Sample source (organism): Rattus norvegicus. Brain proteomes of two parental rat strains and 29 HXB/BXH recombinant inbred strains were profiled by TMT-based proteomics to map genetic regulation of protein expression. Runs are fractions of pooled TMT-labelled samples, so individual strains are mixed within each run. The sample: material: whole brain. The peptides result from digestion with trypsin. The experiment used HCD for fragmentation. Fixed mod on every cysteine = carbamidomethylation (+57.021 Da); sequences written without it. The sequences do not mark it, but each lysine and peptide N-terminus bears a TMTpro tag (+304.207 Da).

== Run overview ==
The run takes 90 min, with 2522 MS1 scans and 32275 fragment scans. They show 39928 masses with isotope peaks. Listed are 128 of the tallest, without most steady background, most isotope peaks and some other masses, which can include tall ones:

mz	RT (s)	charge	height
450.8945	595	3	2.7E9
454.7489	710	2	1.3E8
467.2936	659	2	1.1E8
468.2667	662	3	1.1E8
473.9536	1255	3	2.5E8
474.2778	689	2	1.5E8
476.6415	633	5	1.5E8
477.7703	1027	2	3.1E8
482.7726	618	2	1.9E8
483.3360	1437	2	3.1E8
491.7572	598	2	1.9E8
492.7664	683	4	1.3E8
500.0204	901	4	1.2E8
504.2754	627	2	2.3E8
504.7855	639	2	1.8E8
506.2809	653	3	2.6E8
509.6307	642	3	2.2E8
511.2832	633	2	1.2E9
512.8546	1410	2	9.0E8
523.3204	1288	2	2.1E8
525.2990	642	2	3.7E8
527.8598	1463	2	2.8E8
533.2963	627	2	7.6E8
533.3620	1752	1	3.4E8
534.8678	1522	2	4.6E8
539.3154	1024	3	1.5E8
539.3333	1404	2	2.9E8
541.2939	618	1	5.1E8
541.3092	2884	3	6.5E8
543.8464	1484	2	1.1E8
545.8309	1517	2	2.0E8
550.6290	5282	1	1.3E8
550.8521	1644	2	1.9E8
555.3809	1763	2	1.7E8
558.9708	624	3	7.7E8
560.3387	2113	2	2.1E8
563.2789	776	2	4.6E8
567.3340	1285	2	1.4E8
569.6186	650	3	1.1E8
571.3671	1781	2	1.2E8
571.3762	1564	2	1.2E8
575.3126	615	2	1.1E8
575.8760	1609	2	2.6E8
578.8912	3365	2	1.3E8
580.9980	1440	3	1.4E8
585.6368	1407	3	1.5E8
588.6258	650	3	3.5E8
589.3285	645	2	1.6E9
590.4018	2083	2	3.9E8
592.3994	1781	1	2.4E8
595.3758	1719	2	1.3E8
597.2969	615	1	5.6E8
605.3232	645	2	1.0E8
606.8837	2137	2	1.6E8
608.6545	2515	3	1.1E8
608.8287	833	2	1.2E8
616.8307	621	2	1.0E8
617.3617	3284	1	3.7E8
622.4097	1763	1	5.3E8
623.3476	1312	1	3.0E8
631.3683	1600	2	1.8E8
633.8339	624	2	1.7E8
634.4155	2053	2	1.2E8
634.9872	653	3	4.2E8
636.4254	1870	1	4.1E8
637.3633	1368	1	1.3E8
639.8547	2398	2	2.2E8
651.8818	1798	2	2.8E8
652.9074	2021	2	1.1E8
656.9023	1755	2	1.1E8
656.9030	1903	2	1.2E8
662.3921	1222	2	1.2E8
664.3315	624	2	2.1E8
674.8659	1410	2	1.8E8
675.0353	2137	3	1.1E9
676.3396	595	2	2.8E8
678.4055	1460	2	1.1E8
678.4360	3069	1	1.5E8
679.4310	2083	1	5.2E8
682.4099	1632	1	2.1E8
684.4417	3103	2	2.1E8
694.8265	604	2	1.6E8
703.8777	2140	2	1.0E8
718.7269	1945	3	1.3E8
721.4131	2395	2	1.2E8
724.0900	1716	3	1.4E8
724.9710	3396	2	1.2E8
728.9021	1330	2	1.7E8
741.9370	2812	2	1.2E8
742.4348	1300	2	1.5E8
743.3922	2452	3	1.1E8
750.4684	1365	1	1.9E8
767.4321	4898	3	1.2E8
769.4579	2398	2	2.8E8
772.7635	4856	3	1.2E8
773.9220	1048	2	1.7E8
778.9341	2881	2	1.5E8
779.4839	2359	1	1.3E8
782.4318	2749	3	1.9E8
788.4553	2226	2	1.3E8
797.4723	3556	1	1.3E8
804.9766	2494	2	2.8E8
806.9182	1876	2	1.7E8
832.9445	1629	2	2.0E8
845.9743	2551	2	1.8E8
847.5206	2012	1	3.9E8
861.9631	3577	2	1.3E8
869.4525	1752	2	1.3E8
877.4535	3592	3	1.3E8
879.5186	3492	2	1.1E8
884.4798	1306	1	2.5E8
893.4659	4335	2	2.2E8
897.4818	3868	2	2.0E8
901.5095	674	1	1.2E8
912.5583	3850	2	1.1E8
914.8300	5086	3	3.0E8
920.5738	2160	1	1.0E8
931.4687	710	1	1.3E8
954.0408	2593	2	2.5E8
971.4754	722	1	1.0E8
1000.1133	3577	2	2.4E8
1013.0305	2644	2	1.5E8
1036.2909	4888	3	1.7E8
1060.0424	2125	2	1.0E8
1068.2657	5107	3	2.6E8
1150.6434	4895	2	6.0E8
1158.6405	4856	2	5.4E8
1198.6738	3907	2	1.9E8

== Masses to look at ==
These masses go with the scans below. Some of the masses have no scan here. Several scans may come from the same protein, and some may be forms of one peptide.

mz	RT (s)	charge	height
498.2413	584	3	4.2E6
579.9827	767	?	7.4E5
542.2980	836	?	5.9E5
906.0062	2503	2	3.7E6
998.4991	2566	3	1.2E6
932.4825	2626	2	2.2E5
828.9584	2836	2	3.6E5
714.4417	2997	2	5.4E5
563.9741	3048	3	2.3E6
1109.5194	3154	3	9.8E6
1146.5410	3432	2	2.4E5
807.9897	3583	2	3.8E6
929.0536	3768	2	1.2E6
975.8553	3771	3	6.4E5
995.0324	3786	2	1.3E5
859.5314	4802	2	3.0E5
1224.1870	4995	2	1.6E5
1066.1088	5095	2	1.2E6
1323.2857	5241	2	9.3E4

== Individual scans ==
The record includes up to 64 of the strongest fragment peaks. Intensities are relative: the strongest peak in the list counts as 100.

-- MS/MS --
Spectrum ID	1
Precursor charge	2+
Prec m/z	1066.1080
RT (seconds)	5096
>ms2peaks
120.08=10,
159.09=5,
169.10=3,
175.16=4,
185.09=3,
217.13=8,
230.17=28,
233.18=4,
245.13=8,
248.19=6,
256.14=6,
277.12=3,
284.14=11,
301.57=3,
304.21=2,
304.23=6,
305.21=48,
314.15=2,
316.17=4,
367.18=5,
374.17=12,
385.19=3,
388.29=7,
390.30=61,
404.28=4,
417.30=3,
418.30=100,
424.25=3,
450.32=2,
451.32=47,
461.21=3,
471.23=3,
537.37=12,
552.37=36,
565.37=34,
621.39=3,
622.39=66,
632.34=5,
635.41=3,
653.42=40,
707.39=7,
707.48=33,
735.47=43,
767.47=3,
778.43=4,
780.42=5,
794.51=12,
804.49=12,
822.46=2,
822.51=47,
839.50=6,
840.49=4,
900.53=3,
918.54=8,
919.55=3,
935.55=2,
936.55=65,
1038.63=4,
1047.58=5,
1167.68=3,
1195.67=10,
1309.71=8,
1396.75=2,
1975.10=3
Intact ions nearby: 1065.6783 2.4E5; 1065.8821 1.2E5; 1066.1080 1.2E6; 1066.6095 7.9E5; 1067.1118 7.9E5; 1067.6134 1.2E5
Peak assignments: {"120.08": "immonium F", "159.09": "immonium W", "185.09": "internal SP", "217.13": "internal PF-CO", "245.13": "internal PF", "256.14": "internal PW-CO", "277.12": "internal FE", "284.14": "internal PW", "305.21": "intact tag", "367.18": "internal PWT-H2O", "374.17": "internal PFE", "385.19": "internal PWT", "390.30": "a1", "418.30": "b1", "451.32": "y1", "461.21": "internal SPFE", "471.23": "internal PFEP", "537.37": "a2", "552.37": "y2", "565.37": "b2", "622.39": "b3", "635.41": "y3-H2O", "653.42": "y3", "707.48": "a4", "735.47": "b4", "794.51": "a5", "804.49": "b5-H2O", "822.46": "y4-NH3", "822.51": "b5", "839.50": "y4", "918.54": "y5-H2O", "919.55": "b6", "936.55": "y5", "1047.58": "y6-H2O", "1167.68": "a8", "1195.67": "b8", "1309.71": "y8", "1396.75": "y9"}
ID: LFGLSPFEPWTTK (high)
Protein: NADH dehydrogenase [ubiquinone] 1 alpha subcomplex subunit 9, mitochondrial (Ndufa9, Q5BK63)

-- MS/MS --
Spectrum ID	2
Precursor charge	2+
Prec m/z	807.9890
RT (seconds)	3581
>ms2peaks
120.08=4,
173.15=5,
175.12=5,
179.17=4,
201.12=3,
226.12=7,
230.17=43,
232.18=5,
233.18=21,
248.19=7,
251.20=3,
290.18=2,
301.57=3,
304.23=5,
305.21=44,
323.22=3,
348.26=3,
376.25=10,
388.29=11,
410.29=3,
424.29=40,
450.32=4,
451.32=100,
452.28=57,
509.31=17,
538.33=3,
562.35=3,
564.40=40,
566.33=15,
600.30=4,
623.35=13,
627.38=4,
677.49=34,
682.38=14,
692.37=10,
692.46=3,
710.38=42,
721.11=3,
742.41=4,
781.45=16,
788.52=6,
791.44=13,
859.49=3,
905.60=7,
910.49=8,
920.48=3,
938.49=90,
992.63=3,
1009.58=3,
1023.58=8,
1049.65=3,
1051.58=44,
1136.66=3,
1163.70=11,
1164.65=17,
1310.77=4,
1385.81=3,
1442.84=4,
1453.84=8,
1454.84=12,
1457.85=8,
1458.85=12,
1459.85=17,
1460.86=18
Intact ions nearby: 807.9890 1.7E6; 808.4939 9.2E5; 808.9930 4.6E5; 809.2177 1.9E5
Peak assignments: {"120.08": "immonium F", "305.21": "intact tag", "424.29": "a1", "451.32": "y1", "452.28": "b1", "509.31": "b2", "538.33": "a3", "564.40": "y2", "566.33": "b3", "623.35": "b4", "677.49": "y3", "682.38": "a5", "692.37": "b5-H2O", "710.38": "b5", "788.52": "y4-H2O", "791.44": "b6-H2O", "905.60": "y5", "910.49": "a7", "920.48": "b7-H2O", "938.49": "b7", "992.63": "y6", "1023.58": "a8", "1049.65": "y7", "1051.58": "b8", "1136.66": "a9", "1163.70": "y9", "1164.65": "b9"}
ID: FGGGSVELLK (high)
Protein: Trifunctional enzyme subunit alpha, mitochondrial (Hadha, Q64428)

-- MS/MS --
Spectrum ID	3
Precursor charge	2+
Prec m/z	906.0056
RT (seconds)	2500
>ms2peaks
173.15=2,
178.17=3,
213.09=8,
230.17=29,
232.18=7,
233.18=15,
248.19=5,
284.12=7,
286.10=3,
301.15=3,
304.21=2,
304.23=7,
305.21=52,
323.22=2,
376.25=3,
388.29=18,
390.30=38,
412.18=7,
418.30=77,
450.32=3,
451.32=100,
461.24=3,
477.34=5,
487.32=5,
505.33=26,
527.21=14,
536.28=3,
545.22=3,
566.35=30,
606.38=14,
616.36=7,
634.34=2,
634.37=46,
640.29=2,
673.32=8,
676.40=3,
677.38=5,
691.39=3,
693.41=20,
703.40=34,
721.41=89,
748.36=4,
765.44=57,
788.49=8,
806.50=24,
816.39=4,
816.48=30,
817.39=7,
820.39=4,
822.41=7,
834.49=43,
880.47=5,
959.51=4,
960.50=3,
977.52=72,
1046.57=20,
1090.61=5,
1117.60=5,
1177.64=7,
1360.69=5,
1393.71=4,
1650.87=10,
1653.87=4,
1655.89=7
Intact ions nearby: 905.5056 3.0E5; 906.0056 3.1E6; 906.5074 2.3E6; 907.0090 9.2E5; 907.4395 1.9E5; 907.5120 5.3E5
Peak assignments: {"213.09": "internal PD", "284.12": "internal PDA", "305.21": "intact tag", "390.30": "a1", "412.18": "internal PDAQ", "418.30": "b1", "451.32": "y1", "477.34": "a2", "487.32": "b2-H2O", "505.33": "b2", "527.21": "internal PDAQD", "566.35": "y2", "606.38": "a3", "616.36": "b3-H2O", "634.37": "b3", "676.40": "y3-H2O", "677.38": "y3-NH3", "693.41": "a4", "703.40": "b4-H2O", "721.41": "b4", "765.44": "y4", "806.50": "a5", "816.48": "b5-H2O", "834.49": "b5", "880.47": "y5", "959.51": "y6-H2O", "960.50": "y6-NH3", "977.52": "y6", "1046.57": "b7", "1090.61": "y7", "1117.60": "b8", "1177.64": "y8", "1360.69": "b10", "1393.71": "y10"}
ID: LSESLPDAQDK (high)
Protein: Tyrosine-protein kinase Mer (Mertk, P57097)

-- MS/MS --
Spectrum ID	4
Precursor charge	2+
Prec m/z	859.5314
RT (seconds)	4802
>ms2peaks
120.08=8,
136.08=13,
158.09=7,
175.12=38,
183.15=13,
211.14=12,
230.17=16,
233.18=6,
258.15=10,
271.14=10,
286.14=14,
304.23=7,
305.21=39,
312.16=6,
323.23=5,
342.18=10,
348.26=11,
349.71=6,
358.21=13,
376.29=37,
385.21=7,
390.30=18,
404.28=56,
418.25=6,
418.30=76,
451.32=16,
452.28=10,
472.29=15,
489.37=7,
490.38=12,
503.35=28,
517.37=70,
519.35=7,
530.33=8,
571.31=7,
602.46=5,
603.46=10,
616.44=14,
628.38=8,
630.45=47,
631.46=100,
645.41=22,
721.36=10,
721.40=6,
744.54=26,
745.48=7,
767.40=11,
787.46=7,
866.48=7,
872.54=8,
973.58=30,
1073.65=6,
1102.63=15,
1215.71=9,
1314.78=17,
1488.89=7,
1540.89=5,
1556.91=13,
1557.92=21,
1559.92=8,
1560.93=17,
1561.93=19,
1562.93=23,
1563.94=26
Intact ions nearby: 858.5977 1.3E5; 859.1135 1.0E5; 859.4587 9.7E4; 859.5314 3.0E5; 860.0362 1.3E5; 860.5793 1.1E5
Peak assignments: {"120.08": "immonium F", "158.09": "y1-NH3", "175.12": "y1", "305.21": "intact tag", "358.21": "internal PIF", "376.29": "a1", "404.28": "b1", "418.25": "y3-NH3", "503.35": "b2", "616.44": "b3", "628.38": "y5-NH3", "645.41": "y5", "745.48": "b4", "872.54": "y8", "973.58": "y9", "1073.65": "b8", "1102.63": "y10", "1215.71": "y11", "1314.78": "y12"}
ID: VVIETGAVPIFIR (high)
Protein: Importin subunit alpha-6 (Kpna5, Q56R16)

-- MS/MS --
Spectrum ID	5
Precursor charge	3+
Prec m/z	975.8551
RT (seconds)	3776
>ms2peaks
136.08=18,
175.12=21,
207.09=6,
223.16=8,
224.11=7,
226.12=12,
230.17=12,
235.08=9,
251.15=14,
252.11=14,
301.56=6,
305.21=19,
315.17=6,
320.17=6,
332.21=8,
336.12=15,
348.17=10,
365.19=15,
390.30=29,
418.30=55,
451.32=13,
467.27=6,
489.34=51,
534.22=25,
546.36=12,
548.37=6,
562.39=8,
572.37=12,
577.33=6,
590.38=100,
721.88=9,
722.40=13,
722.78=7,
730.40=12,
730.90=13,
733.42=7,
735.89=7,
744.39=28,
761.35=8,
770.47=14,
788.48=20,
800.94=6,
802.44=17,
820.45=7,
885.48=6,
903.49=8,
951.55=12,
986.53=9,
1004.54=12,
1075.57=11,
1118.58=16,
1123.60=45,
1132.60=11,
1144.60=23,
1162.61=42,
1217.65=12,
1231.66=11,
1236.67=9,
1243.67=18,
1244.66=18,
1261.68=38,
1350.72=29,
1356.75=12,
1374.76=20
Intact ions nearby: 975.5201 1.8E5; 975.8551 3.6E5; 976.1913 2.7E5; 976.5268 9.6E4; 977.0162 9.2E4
Peak assignments: {"136.08": "immonium Y", "175.12": "y1", "223.16": "internal HL-CO", "224.11": "internal NH-CO", "251.15": "internal HL", "252.11": "internal NH", "305.21": "intact tag", "336.12": "internal YGD", "365.19": "internal LNH", "390.30": "a1", "418.30": "b1", "489.34": "b2", "534.22": "internal PTYGD", "562.39": "a3", "572.37": "b3-H2O", "577.33": "y5", "590.38": "b3", "733.42": "y7", "735.89": "b11-NH3^2", "744.39": "b11^2", "770.47": "b5-H2O", "788.48": "b5", "800.94": "b12^2", "802.44": "y8-H2O", "820.45": "y8", "885.48": "b14-NH3^2", "903.49": "y9-CH4SO", "951.55": "b6", "1004.54": "y10-CH4SO", "1075.57": "y11-CH4SO", "1123.60": "b8", "1162.61": "y12-CH4SO", "1236.67": "b9", "1261.68": "y13-CH4SO", "1350.72": "b10", "1374.76": "y14-CH4SO"}
ID: LATPTYGDLNHLVSATM[Oxidation]SGVTTSLR (fairly high)
Protein: Tubulin beta-3 chain (Tubb3, Q4QRB4)

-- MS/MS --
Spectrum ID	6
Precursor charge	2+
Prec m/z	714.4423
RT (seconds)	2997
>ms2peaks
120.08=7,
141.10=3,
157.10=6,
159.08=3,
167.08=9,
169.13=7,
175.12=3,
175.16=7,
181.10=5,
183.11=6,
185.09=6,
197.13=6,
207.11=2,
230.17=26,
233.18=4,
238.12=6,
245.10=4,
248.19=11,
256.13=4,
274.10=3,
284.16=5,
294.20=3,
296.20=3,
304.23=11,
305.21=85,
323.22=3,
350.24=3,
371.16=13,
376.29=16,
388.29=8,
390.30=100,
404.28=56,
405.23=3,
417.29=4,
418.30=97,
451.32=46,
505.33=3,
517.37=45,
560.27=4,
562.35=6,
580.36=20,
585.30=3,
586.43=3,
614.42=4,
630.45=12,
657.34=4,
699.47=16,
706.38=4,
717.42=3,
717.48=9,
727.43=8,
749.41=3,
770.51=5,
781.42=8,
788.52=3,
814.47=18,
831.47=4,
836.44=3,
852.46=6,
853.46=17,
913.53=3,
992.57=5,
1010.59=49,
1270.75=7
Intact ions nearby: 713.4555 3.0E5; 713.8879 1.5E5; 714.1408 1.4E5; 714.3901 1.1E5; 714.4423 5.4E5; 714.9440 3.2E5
Peak assignments: {"120.08": "immonium F", "169.13": "internal PV-CO", "197.13": "internal PV", "284.16": "internal PVS", "305.21": "intact tag", "390.30": "a1", "418.30": "b1", "451.32": "y1", "560.27": "internal PVSFE", "562.35": "y2-H2O", "580.36": "y2", "586.43": "a3", "614.42": "b3", "727.43": "y3", "814.47": "y4", "913.53": "y5", "992.57": "y6-H2O", "1010.59": "y6"}
ID: IPVSFEK (high)
Protein: Apolipoprotein D (Apod, P23593)

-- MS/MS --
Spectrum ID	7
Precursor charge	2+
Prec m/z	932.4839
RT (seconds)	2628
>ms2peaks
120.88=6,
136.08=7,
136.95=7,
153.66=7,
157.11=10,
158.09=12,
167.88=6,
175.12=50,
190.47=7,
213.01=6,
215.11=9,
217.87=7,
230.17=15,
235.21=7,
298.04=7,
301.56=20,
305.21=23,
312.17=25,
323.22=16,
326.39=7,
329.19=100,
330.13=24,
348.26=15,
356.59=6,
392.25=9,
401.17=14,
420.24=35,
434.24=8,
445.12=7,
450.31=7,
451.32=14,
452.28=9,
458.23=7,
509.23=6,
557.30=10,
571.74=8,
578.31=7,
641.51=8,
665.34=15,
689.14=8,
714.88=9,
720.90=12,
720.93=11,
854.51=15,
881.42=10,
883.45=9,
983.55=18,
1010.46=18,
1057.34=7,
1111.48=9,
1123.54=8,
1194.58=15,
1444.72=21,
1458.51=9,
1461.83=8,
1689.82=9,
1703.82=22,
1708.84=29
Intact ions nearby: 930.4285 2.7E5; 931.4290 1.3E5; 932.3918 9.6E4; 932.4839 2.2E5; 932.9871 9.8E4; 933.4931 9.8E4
Peak assignments: {"157.11": "y1-H2O", "158.09": "y1-NH3", "175.12": "y1", "215.11": "y2-NH3", "305.21": "intact tag", "312.17": "y3-NH3", "329.19": "y3", "392.25": "a1", "420.24": "b1", "458.23": "y4", "557.30": "y5", "578.31": "b3", "665.34": "b4", "854.51": "y8", "881.42": "b6", "983.55": "y9", "1010.46": "b7", "1123.54": "b8", "1194.58": "b9", "1444.72": "y14"}
ID: DSASSEELALVEPGR (high)
Protein: Zinc finger FYVE domain-containing protein 26 (Zfyve26, D4A8G9)

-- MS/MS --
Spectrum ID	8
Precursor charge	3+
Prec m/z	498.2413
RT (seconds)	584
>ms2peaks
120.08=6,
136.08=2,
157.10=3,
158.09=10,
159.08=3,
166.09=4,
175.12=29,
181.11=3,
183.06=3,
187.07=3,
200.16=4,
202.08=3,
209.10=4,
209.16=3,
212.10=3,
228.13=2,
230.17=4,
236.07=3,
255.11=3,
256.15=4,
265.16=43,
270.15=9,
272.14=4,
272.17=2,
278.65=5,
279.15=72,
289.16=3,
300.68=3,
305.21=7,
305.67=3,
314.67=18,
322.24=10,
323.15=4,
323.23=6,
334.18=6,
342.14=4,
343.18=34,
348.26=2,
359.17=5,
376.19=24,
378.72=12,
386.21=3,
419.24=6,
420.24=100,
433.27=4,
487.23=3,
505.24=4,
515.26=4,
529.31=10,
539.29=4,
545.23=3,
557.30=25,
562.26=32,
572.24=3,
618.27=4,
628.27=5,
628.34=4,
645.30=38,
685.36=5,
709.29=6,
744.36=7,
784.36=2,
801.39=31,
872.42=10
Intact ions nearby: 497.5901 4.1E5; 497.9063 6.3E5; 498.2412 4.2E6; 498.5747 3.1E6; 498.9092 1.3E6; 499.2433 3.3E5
Peak assignments: {"157.10": "internal GV", "158.09": "y1-NH3", "159.08": "internal GE-CO", "175.12": "y1", "181.11": "internal HA-CO", "187.07": "internal GE", "202.08": "internal SN", "209.10": "internal HA", "228.13": "internal AGV", "270.15": "b2-H2O^2", "272.14": "y2-NH3", "279.15": "b2^2", "289.16": "y2", "305.21": "intact tag", "305.67": "b3-H2O^2", "314.67": "b3^2", "334.18": "b4-H2O^2", "343.18": "b4^2", "359.17": "y3-NH3", "376.19": "y3", "420.24": "b1", "487.23": "y4-H2O", "505.24": "y4", "529.31": "a2", "539.29": "b2-H2O", "545.23": "y5-NH3", "557.30": "b2", "562.26": "y5", "628.34": "b3", "645.30": "y6-CH4SO", "685.36": "b4", "709.29": "y6", "744.36": "y7-CH4SO", "801.39": "y8-CH4SO", "872.42": "y9-CH4SO"}
ID: DHAGVM[Oxidation]GESNR (high)
Protein: Rap1 GTPase-GDP dissociation stimulator 1 (Rap1gds1, A0A0G2K1D2)

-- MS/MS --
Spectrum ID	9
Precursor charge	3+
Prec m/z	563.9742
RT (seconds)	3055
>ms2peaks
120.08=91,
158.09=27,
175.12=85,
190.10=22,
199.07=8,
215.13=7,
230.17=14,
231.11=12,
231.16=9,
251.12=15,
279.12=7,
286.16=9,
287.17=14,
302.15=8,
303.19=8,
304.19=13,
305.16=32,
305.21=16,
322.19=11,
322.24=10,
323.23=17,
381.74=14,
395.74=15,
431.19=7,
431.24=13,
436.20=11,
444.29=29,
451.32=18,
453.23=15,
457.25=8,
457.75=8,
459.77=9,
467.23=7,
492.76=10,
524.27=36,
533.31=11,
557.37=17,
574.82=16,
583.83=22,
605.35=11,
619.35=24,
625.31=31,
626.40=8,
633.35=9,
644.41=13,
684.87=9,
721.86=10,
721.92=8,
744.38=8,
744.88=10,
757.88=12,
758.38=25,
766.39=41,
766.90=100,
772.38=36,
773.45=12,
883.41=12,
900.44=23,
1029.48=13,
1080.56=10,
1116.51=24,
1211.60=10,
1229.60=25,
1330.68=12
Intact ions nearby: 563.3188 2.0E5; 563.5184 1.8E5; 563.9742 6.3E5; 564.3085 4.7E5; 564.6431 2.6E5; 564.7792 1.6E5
Peak assignments: {"120.08": "immonium F", "158.09": "y1-NH3", "175.12": "y1", "231.16": "b1^2", "251.12": "internal MF-CO", "279.12": "internal MF", "305.16": "y2-NH3", "305.21": "intact tag", "322.19": "y2", "395.74": "b4^2", "436.20": "y3-NH3", "453.23": "y3", "459.77": "b5^2", "524.27": "y4", "533.31": "b6^2", "557.37": "b2-NH3", "574.82": "b7-H2O^2", "583.83": "b7^2", "619.35": "b8^2", "625.31": "y5", "644.41": "b3-NH3", "684.87": "b9^2", "772.38": "y6", "773.45": "b4-NH3", "883.41": "y7-NH3", "900.44": "y7", "1029.48": "y8", "1116.51": "y9", "1229.60": "y10"}
ID: RISEQFTAMFR (high)
Protein: Tubulin beta-3 chain (Tubb3, Q4QRB4) (or a close relative)

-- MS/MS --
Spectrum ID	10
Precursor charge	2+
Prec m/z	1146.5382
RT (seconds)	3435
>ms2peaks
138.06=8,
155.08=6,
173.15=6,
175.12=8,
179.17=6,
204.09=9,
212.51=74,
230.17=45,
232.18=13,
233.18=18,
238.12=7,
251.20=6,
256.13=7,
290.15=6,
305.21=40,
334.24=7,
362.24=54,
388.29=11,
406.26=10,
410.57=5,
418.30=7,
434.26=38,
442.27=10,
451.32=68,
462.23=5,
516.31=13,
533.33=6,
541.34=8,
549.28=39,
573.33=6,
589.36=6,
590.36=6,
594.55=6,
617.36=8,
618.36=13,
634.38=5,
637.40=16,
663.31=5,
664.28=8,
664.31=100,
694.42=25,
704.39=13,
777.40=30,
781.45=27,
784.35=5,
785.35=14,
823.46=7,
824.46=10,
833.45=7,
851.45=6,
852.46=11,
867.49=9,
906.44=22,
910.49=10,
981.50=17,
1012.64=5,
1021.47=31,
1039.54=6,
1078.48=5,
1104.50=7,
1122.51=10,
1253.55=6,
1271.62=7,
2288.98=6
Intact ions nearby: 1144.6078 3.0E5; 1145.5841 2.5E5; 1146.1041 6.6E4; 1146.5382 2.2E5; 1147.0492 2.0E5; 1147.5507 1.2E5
Peak assignments: {"305.21": "intact tag", "406.26": "a1", "434.26": "b1", "451.32": "y1", "549.28": "b2", "637.40": "y2", "664.31": "b3", "694.42": "y3", "777.40": "b4", "781.45": "y4", "906.44": "b5", "910.49": "y5", "1021.47": "b6", "1039.54": "y6", "1104.50": "b7-H2O", "1122.51": "b7", "1253.55": "b8", "1271.62": "y8"}
ID: EDDIEDTMEESGWK (fairly high)
Protein: Transmembrane 9 superfamily member 4 (Tm9sf4, Q4KLL4)

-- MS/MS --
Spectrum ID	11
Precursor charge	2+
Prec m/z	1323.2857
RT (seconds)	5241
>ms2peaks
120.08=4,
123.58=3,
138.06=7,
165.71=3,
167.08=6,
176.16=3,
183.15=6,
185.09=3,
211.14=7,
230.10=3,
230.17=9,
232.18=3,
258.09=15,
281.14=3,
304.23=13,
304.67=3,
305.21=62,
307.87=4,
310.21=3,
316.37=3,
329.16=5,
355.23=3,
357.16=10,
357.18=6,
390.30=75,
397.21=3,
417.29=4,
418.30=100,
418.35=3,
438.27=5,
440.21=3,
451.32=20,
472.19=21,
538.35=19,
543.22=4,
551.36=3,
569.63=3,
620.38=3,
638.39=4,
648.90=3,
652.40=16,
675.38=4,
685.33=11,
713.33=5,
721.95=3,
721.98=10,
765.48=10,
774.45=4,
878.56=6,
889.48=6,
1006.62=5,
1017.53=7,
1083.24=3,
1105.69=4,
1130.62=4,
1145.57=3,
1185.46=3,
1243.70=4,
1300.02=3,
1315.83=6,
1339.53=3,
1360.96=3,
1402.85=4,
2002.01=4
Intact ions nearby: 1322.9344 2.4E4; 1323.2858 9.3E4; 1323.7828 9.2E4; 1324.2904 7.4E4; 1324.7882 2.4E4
Peak assignments: {"167.08": "internal SP-H2O", "183.15": "internal PL-CO", "185.09": "internal SP", "211.14": "internal PL", "230.10": "internal PC-CO", "258.09": "internal PC", "305.21": "intact tag", "310.21": "internal PLV", "355.23": "internal QLL", "357.16": "internal PCV", "357.18": "internal DAGL", "390.30": "a1", "418.30": "b1", "438.27": "internal PLVQ", "451.32": "y1", "472.19": "internal PCVD", "538.35": "y2", "543.22": "internal PCVDA", "551.36": "internal PLVQL", "652.40": "y3", "675.38": "b3", "765.48": "y4", "774.45": "b4", "878.56": "y5", "889.48": "b5", "1006.62": "y6", "1017.53": "b7", "1105.69": "y7", "1130.62": "b8", "1243.70": "b9", "1315.83": "y9", "1402.85": "y10"}
ID: IPCVDAGLISPLVQLLNSK (high)
Protein: Rap1 GTPase-GDP dissociation stimulator 1 (Rap1gds1, A0A0G2K1D2)

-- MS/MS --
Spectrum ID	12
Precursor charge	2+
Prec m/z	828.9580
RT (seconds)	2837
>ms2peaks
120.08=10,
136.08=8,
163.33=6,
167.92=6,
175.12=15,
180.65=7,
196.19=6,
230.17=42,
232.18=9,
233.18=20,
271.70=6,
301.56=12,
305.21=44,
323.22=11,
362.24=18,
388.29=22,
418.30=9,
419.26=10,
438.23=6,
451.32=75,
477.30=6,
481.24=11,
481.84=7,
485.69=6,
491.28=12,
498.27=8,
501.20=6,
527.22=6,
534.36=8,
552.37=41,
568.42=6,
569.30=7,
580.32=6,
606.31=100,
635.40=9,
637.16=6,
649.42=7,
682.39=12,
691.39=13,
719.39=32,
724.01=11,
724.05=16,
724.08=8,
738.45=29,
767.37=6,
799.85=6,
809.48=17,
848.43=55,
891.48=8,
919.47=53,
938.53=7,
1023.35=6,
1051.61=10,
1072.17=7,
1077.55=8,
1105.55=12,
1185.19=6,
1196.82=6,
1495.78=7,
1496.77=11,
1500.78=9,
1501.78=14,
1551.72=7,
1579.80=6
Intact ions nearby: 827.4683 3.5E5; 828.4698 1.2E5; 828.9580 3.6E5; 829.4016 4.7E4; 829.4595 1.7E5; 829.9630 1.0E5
Peak assignments: {"305.21": "intact tag", "362.24": "b1", "451.32": "y1", "491.28": "b2", "534.36": "y2-H2O", "552.37": "y2", "606.31": "b3", "691.39": "a4", "719.39": "b4", "738.45": "y3", "809.48": "y4", "848.43": "b5", "891.48": "a6", "919.47": "b6", "938.53": "y5", "1051.61": "y6", "1077.55": "a7", "1105.55": "b7"}
ID: GEDLEAWTK (high)
Protein: Protocadherin Fat 3 (Fat3, Q8R508)

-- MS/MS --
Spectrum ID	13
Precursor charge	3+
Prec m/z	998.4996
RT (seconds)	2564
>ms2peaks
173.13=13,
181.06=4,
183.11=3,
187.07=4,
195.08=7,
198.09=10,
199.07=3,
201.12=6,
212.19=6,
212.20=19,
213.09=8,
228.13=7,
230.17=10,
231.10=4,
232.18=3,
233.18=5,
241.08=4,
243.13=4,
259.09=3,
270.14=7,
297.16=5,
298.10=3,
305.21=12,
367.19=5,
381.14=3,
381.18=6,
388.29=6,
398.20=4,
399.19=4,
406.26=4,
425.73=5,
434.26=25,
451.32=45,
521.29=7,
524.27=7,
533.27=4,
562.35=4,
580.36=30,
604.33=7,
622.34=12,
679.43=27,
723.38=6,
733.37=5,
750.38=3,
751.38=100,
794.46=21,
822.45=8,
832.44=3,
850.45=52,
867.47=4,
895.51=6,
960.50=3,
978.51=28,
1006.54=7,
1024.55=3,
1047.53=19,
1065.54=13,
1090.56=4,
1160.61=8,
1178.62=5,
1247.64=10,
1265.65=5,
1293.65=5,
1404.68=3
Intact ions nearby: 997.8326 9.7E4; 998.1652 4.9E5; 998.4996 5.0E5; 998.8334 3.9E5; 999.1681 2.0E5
Peak assignments: {"173.13": "internal SL-CO", "183.11": "internal SL-H2O", "187.07": "internal EG", "201.12": "internal SL", "213.09": "internal TE-H2O", "228.13": "internal VQ", "231.10": "internal TE", "241.08": "internal EE-H2O", "243.13": "internal LE", "259.09": "internal EE", "305.21": "intact tag", "406.26": "a1", "434.26": "b1", "451.32": "y1", "521.29": "b2", "562.35": "y2-H2O", "580.36": "y2", "604.33": "b3-H2O", "622.34": "b3", "679.43": "y3", "723.38": "a4", "733.37": "b4-H2O", "751.38": "b4", "794.46": "y4", "822.45": "a5", "832.44": "b5-H2O", "850.45": "b5", "895.51": "y5", "960.50": "b6-H2O", "978.51": "b6", "1006.54": "y6-H2O", "1024.55": "y6", "1047.53": "b7-H2O", "1065.54": "b7", "1160.61": "b8-H2O", "1178.62": "b8", "1247.64": "b9-H2O", "1265.65": "b9", "1293.65": "y9-CH4SO"}
ID: ESTEVQSLSLEEGEM[Oxidation]ETDVEK (fairly high)
Protein: A-kinase anchor protein 12 (Akap12, Q5QD51)

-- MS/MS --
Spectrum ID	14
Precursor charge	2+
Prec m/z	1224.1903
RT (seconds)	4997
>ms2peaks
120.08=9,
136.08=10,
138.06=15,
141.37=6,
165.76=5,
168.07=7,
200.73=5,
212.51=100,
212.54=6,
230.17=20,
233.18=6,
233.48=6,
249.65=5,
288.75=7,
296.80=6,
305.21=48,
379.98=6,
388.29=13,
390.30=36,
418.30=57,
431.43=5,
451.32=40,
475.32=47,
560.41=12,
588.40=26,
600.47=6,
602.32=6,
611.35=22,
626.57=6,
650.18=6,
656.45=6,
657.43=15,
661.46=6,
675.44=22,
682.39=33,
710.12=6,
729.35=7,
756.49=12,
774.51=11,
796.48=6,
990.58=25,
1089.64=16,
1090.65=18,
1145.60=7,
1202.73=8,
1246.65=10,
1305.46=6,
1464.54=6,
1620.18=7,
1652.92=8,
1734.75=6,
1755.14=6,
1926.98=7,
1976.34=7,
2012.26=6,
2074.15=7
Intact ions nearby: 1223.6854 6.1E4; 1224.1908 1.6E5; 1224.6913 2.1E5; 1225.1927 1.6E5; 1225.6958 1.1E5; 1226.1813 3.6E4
Peak assignments: {"136.08": "immonium Y", "305.21": "intact tag", "390.30": "a1", "418.30": "b1", "451.32": "y1", "475.32": "b2", "560.41": "a3", "588.40": "b3", "611.35": "y2", "657.43": "b4-H2O", "675.44": "b4", "682.39": "y3", "756.49": "b5-H2O", "774.51": "b5", "990.58": "b7", "1089.64": "b8", "1090.65": "b8 M+1", "1202.73": "b9", "1652.92": "b13"}
ID: IGLSVSEVITGYEIACK (high)
Protein: T-complex protein 1 subunit theta (Cct8, D4ACB8)

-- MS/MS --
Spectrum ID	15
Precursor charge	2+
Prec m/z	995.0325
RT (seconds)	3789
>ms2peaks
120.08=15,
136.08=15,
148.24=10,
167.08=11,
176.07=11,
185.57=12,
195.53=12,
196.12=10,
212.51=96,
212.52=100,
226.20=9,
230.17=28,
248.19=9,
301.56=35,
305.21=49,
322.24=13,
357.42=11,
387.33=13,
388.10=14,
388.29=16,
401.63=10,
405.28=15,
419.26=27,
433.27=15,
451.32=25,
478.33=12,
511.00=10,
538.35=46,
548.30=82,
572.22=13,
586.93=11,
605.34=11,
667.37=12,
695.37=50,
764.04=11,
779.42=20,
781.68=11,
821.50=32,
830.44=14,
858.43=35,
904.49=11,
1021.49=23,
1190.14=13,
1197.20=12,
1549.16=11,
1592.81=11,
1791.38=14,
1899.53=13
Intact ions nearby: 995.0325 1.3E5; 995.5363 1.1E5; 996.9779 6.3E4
Peak assignments: {"120.08": "immonium F", "136.08": "immonium Y", "305.21": "intact tag", "405.28": "a1", "433.27": "b1", "451.32": "y1", "538.35": "y2", "548.30": "b2", "667.37": "a3", "695.37": "b3", "821.50": "y5", "830.44": "a4", "858.43": "b4", "1021.49": "b5"}
ID: QDFYYFPSVSK (high)
Protein: Metallophosphoesterase domain containing 1 (Mpped1, A0ABK0L833)

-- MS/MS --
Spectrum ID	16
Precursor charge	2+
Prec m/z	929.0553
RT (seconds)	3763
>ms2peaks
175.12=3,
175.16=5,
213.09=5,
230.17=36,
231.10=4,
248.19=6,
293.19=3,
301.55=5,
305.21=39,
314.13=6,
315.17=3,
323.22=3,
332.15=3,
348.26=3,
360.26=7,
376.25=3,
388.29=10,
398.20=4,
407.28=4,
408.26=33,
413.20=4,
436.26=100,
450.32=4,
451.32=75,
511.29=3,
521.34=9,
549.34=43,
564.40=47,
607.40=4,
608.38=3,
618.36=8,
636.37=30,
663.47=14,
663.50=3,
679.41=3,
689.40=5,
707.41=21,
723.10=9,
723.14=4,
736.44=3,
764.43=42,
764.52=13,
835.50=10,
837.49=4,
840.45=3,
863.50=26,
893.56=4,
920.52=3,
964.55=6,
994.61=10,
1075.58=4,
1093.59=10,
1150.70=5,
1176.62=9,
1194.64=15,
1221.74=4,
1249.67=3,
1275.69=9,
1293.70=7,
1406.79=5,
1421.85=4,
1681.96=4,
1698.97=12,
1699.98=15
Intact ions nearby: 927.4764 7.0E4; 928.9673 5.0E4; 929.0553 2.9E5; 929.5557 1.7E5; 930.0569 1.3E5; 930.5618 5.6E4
Peak assignments: {"213.09": "internal TE-H2O", "231.10": "internal TE", "305.21": "intact tag", "314.13": "internal TET-H2O", "315.17": "internal SAGV", "332.15": "internal TET", "408.26": "a1", "436.26": "b1", "451.32": "y1", "521.34": "a2", "549.34": "b2", "564.40": "y2", "608.38": "a3", "618.36": "b3-H2O", "636.37": "b3", "663.47": "y3", "679.41": "a4", "689.40": "b4-H2O", "707.41": "b4", "736.44": "a5", "764.43": "b5", "764.52": "y4", "835.50": "a6", "863.50": "b6", "893.56": "y5", "964.55": "b7", "994.61": "y6", "1075.58": "b8-H2O", "1093.59": "b8", "1150.70": "y8", "1176.62": "b9-H2O", "1194.64": "b9", "1221.74": "y9", "1275.69": "b10-H2O", "1293.70": "b10", "1406.79": "b11", "1421.85": "y11"}
ID: MLSAGVTETVLK (high)
Protein: Rap1 GTPase-GDP dissociation stimulator 1 (Rap1gds1, A0A0G2K1D2)

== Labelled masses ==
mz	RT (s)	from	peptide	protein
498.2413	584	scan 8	DHAGVM[Oxidation]GESNR	Rap1gds1
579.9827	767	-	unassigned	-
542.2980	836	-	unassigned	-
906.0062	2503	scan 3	LSESLPDAQDK	Mertk
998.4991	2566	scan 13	ESTEVQSLSLEEGEM[Oxidation]ETDVEK	Akap12
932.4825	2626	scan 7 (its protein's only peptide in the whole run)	DSASSEELALVEPGR	Zfyve26 (rests on one peptide)
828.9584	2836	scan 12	GEDLEAWTK	Fat3
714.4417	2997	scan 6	IPVSFEK	Apod
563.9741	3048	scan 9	RISEQFTAMFR	Tubb3 (or a close relative)
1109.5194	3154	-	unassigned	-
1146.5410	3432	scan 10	EDDIEDTMEESGWK	Tm9sf4
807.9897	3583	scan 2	FGGGSVELLK	Hadha
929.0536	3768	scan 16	MLSAGVTETVLK	Rap1gds1
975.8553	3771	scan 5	LATPTYGDLNHLVSATM[Oxidation]SGVTTSLR	Tubb3
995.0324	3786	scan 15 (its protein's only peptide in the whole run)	QDFYYFPSVSK	Mpped1 (rests on one peptide)
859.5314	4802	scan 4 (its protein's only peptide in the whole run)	VVIETGAVPIFIR	Kpna5 (rests on one peptide)
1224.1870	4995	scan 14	IGLSVSEVITGYEIACK	Cct8
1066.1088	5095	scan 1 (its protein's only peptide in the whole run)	LFGLSPFEPWTTK	Ndufa9 (rests on one peptide)
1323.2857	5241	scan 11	IPCVDAGLISPLVQLLNSK	Rap1gds1

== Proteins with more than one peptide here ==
- Scans 5 and 9: 2 peptides of Tubulin beta-3 chain (Tubb3, Q4QRB4). These scans cover residues 217-241 and 380-390 of its 450 residues. 1 of the peptides could also come from a close relative.
- Scans 8, 11 and 16: 3 peptides of Rap1 GTPase-GDP dissociation stimulator 1 (Rap1gds1, A0A0G2K1D2). These scans cover residues 83-101, 398-409 and 458-468 of its 607 residues.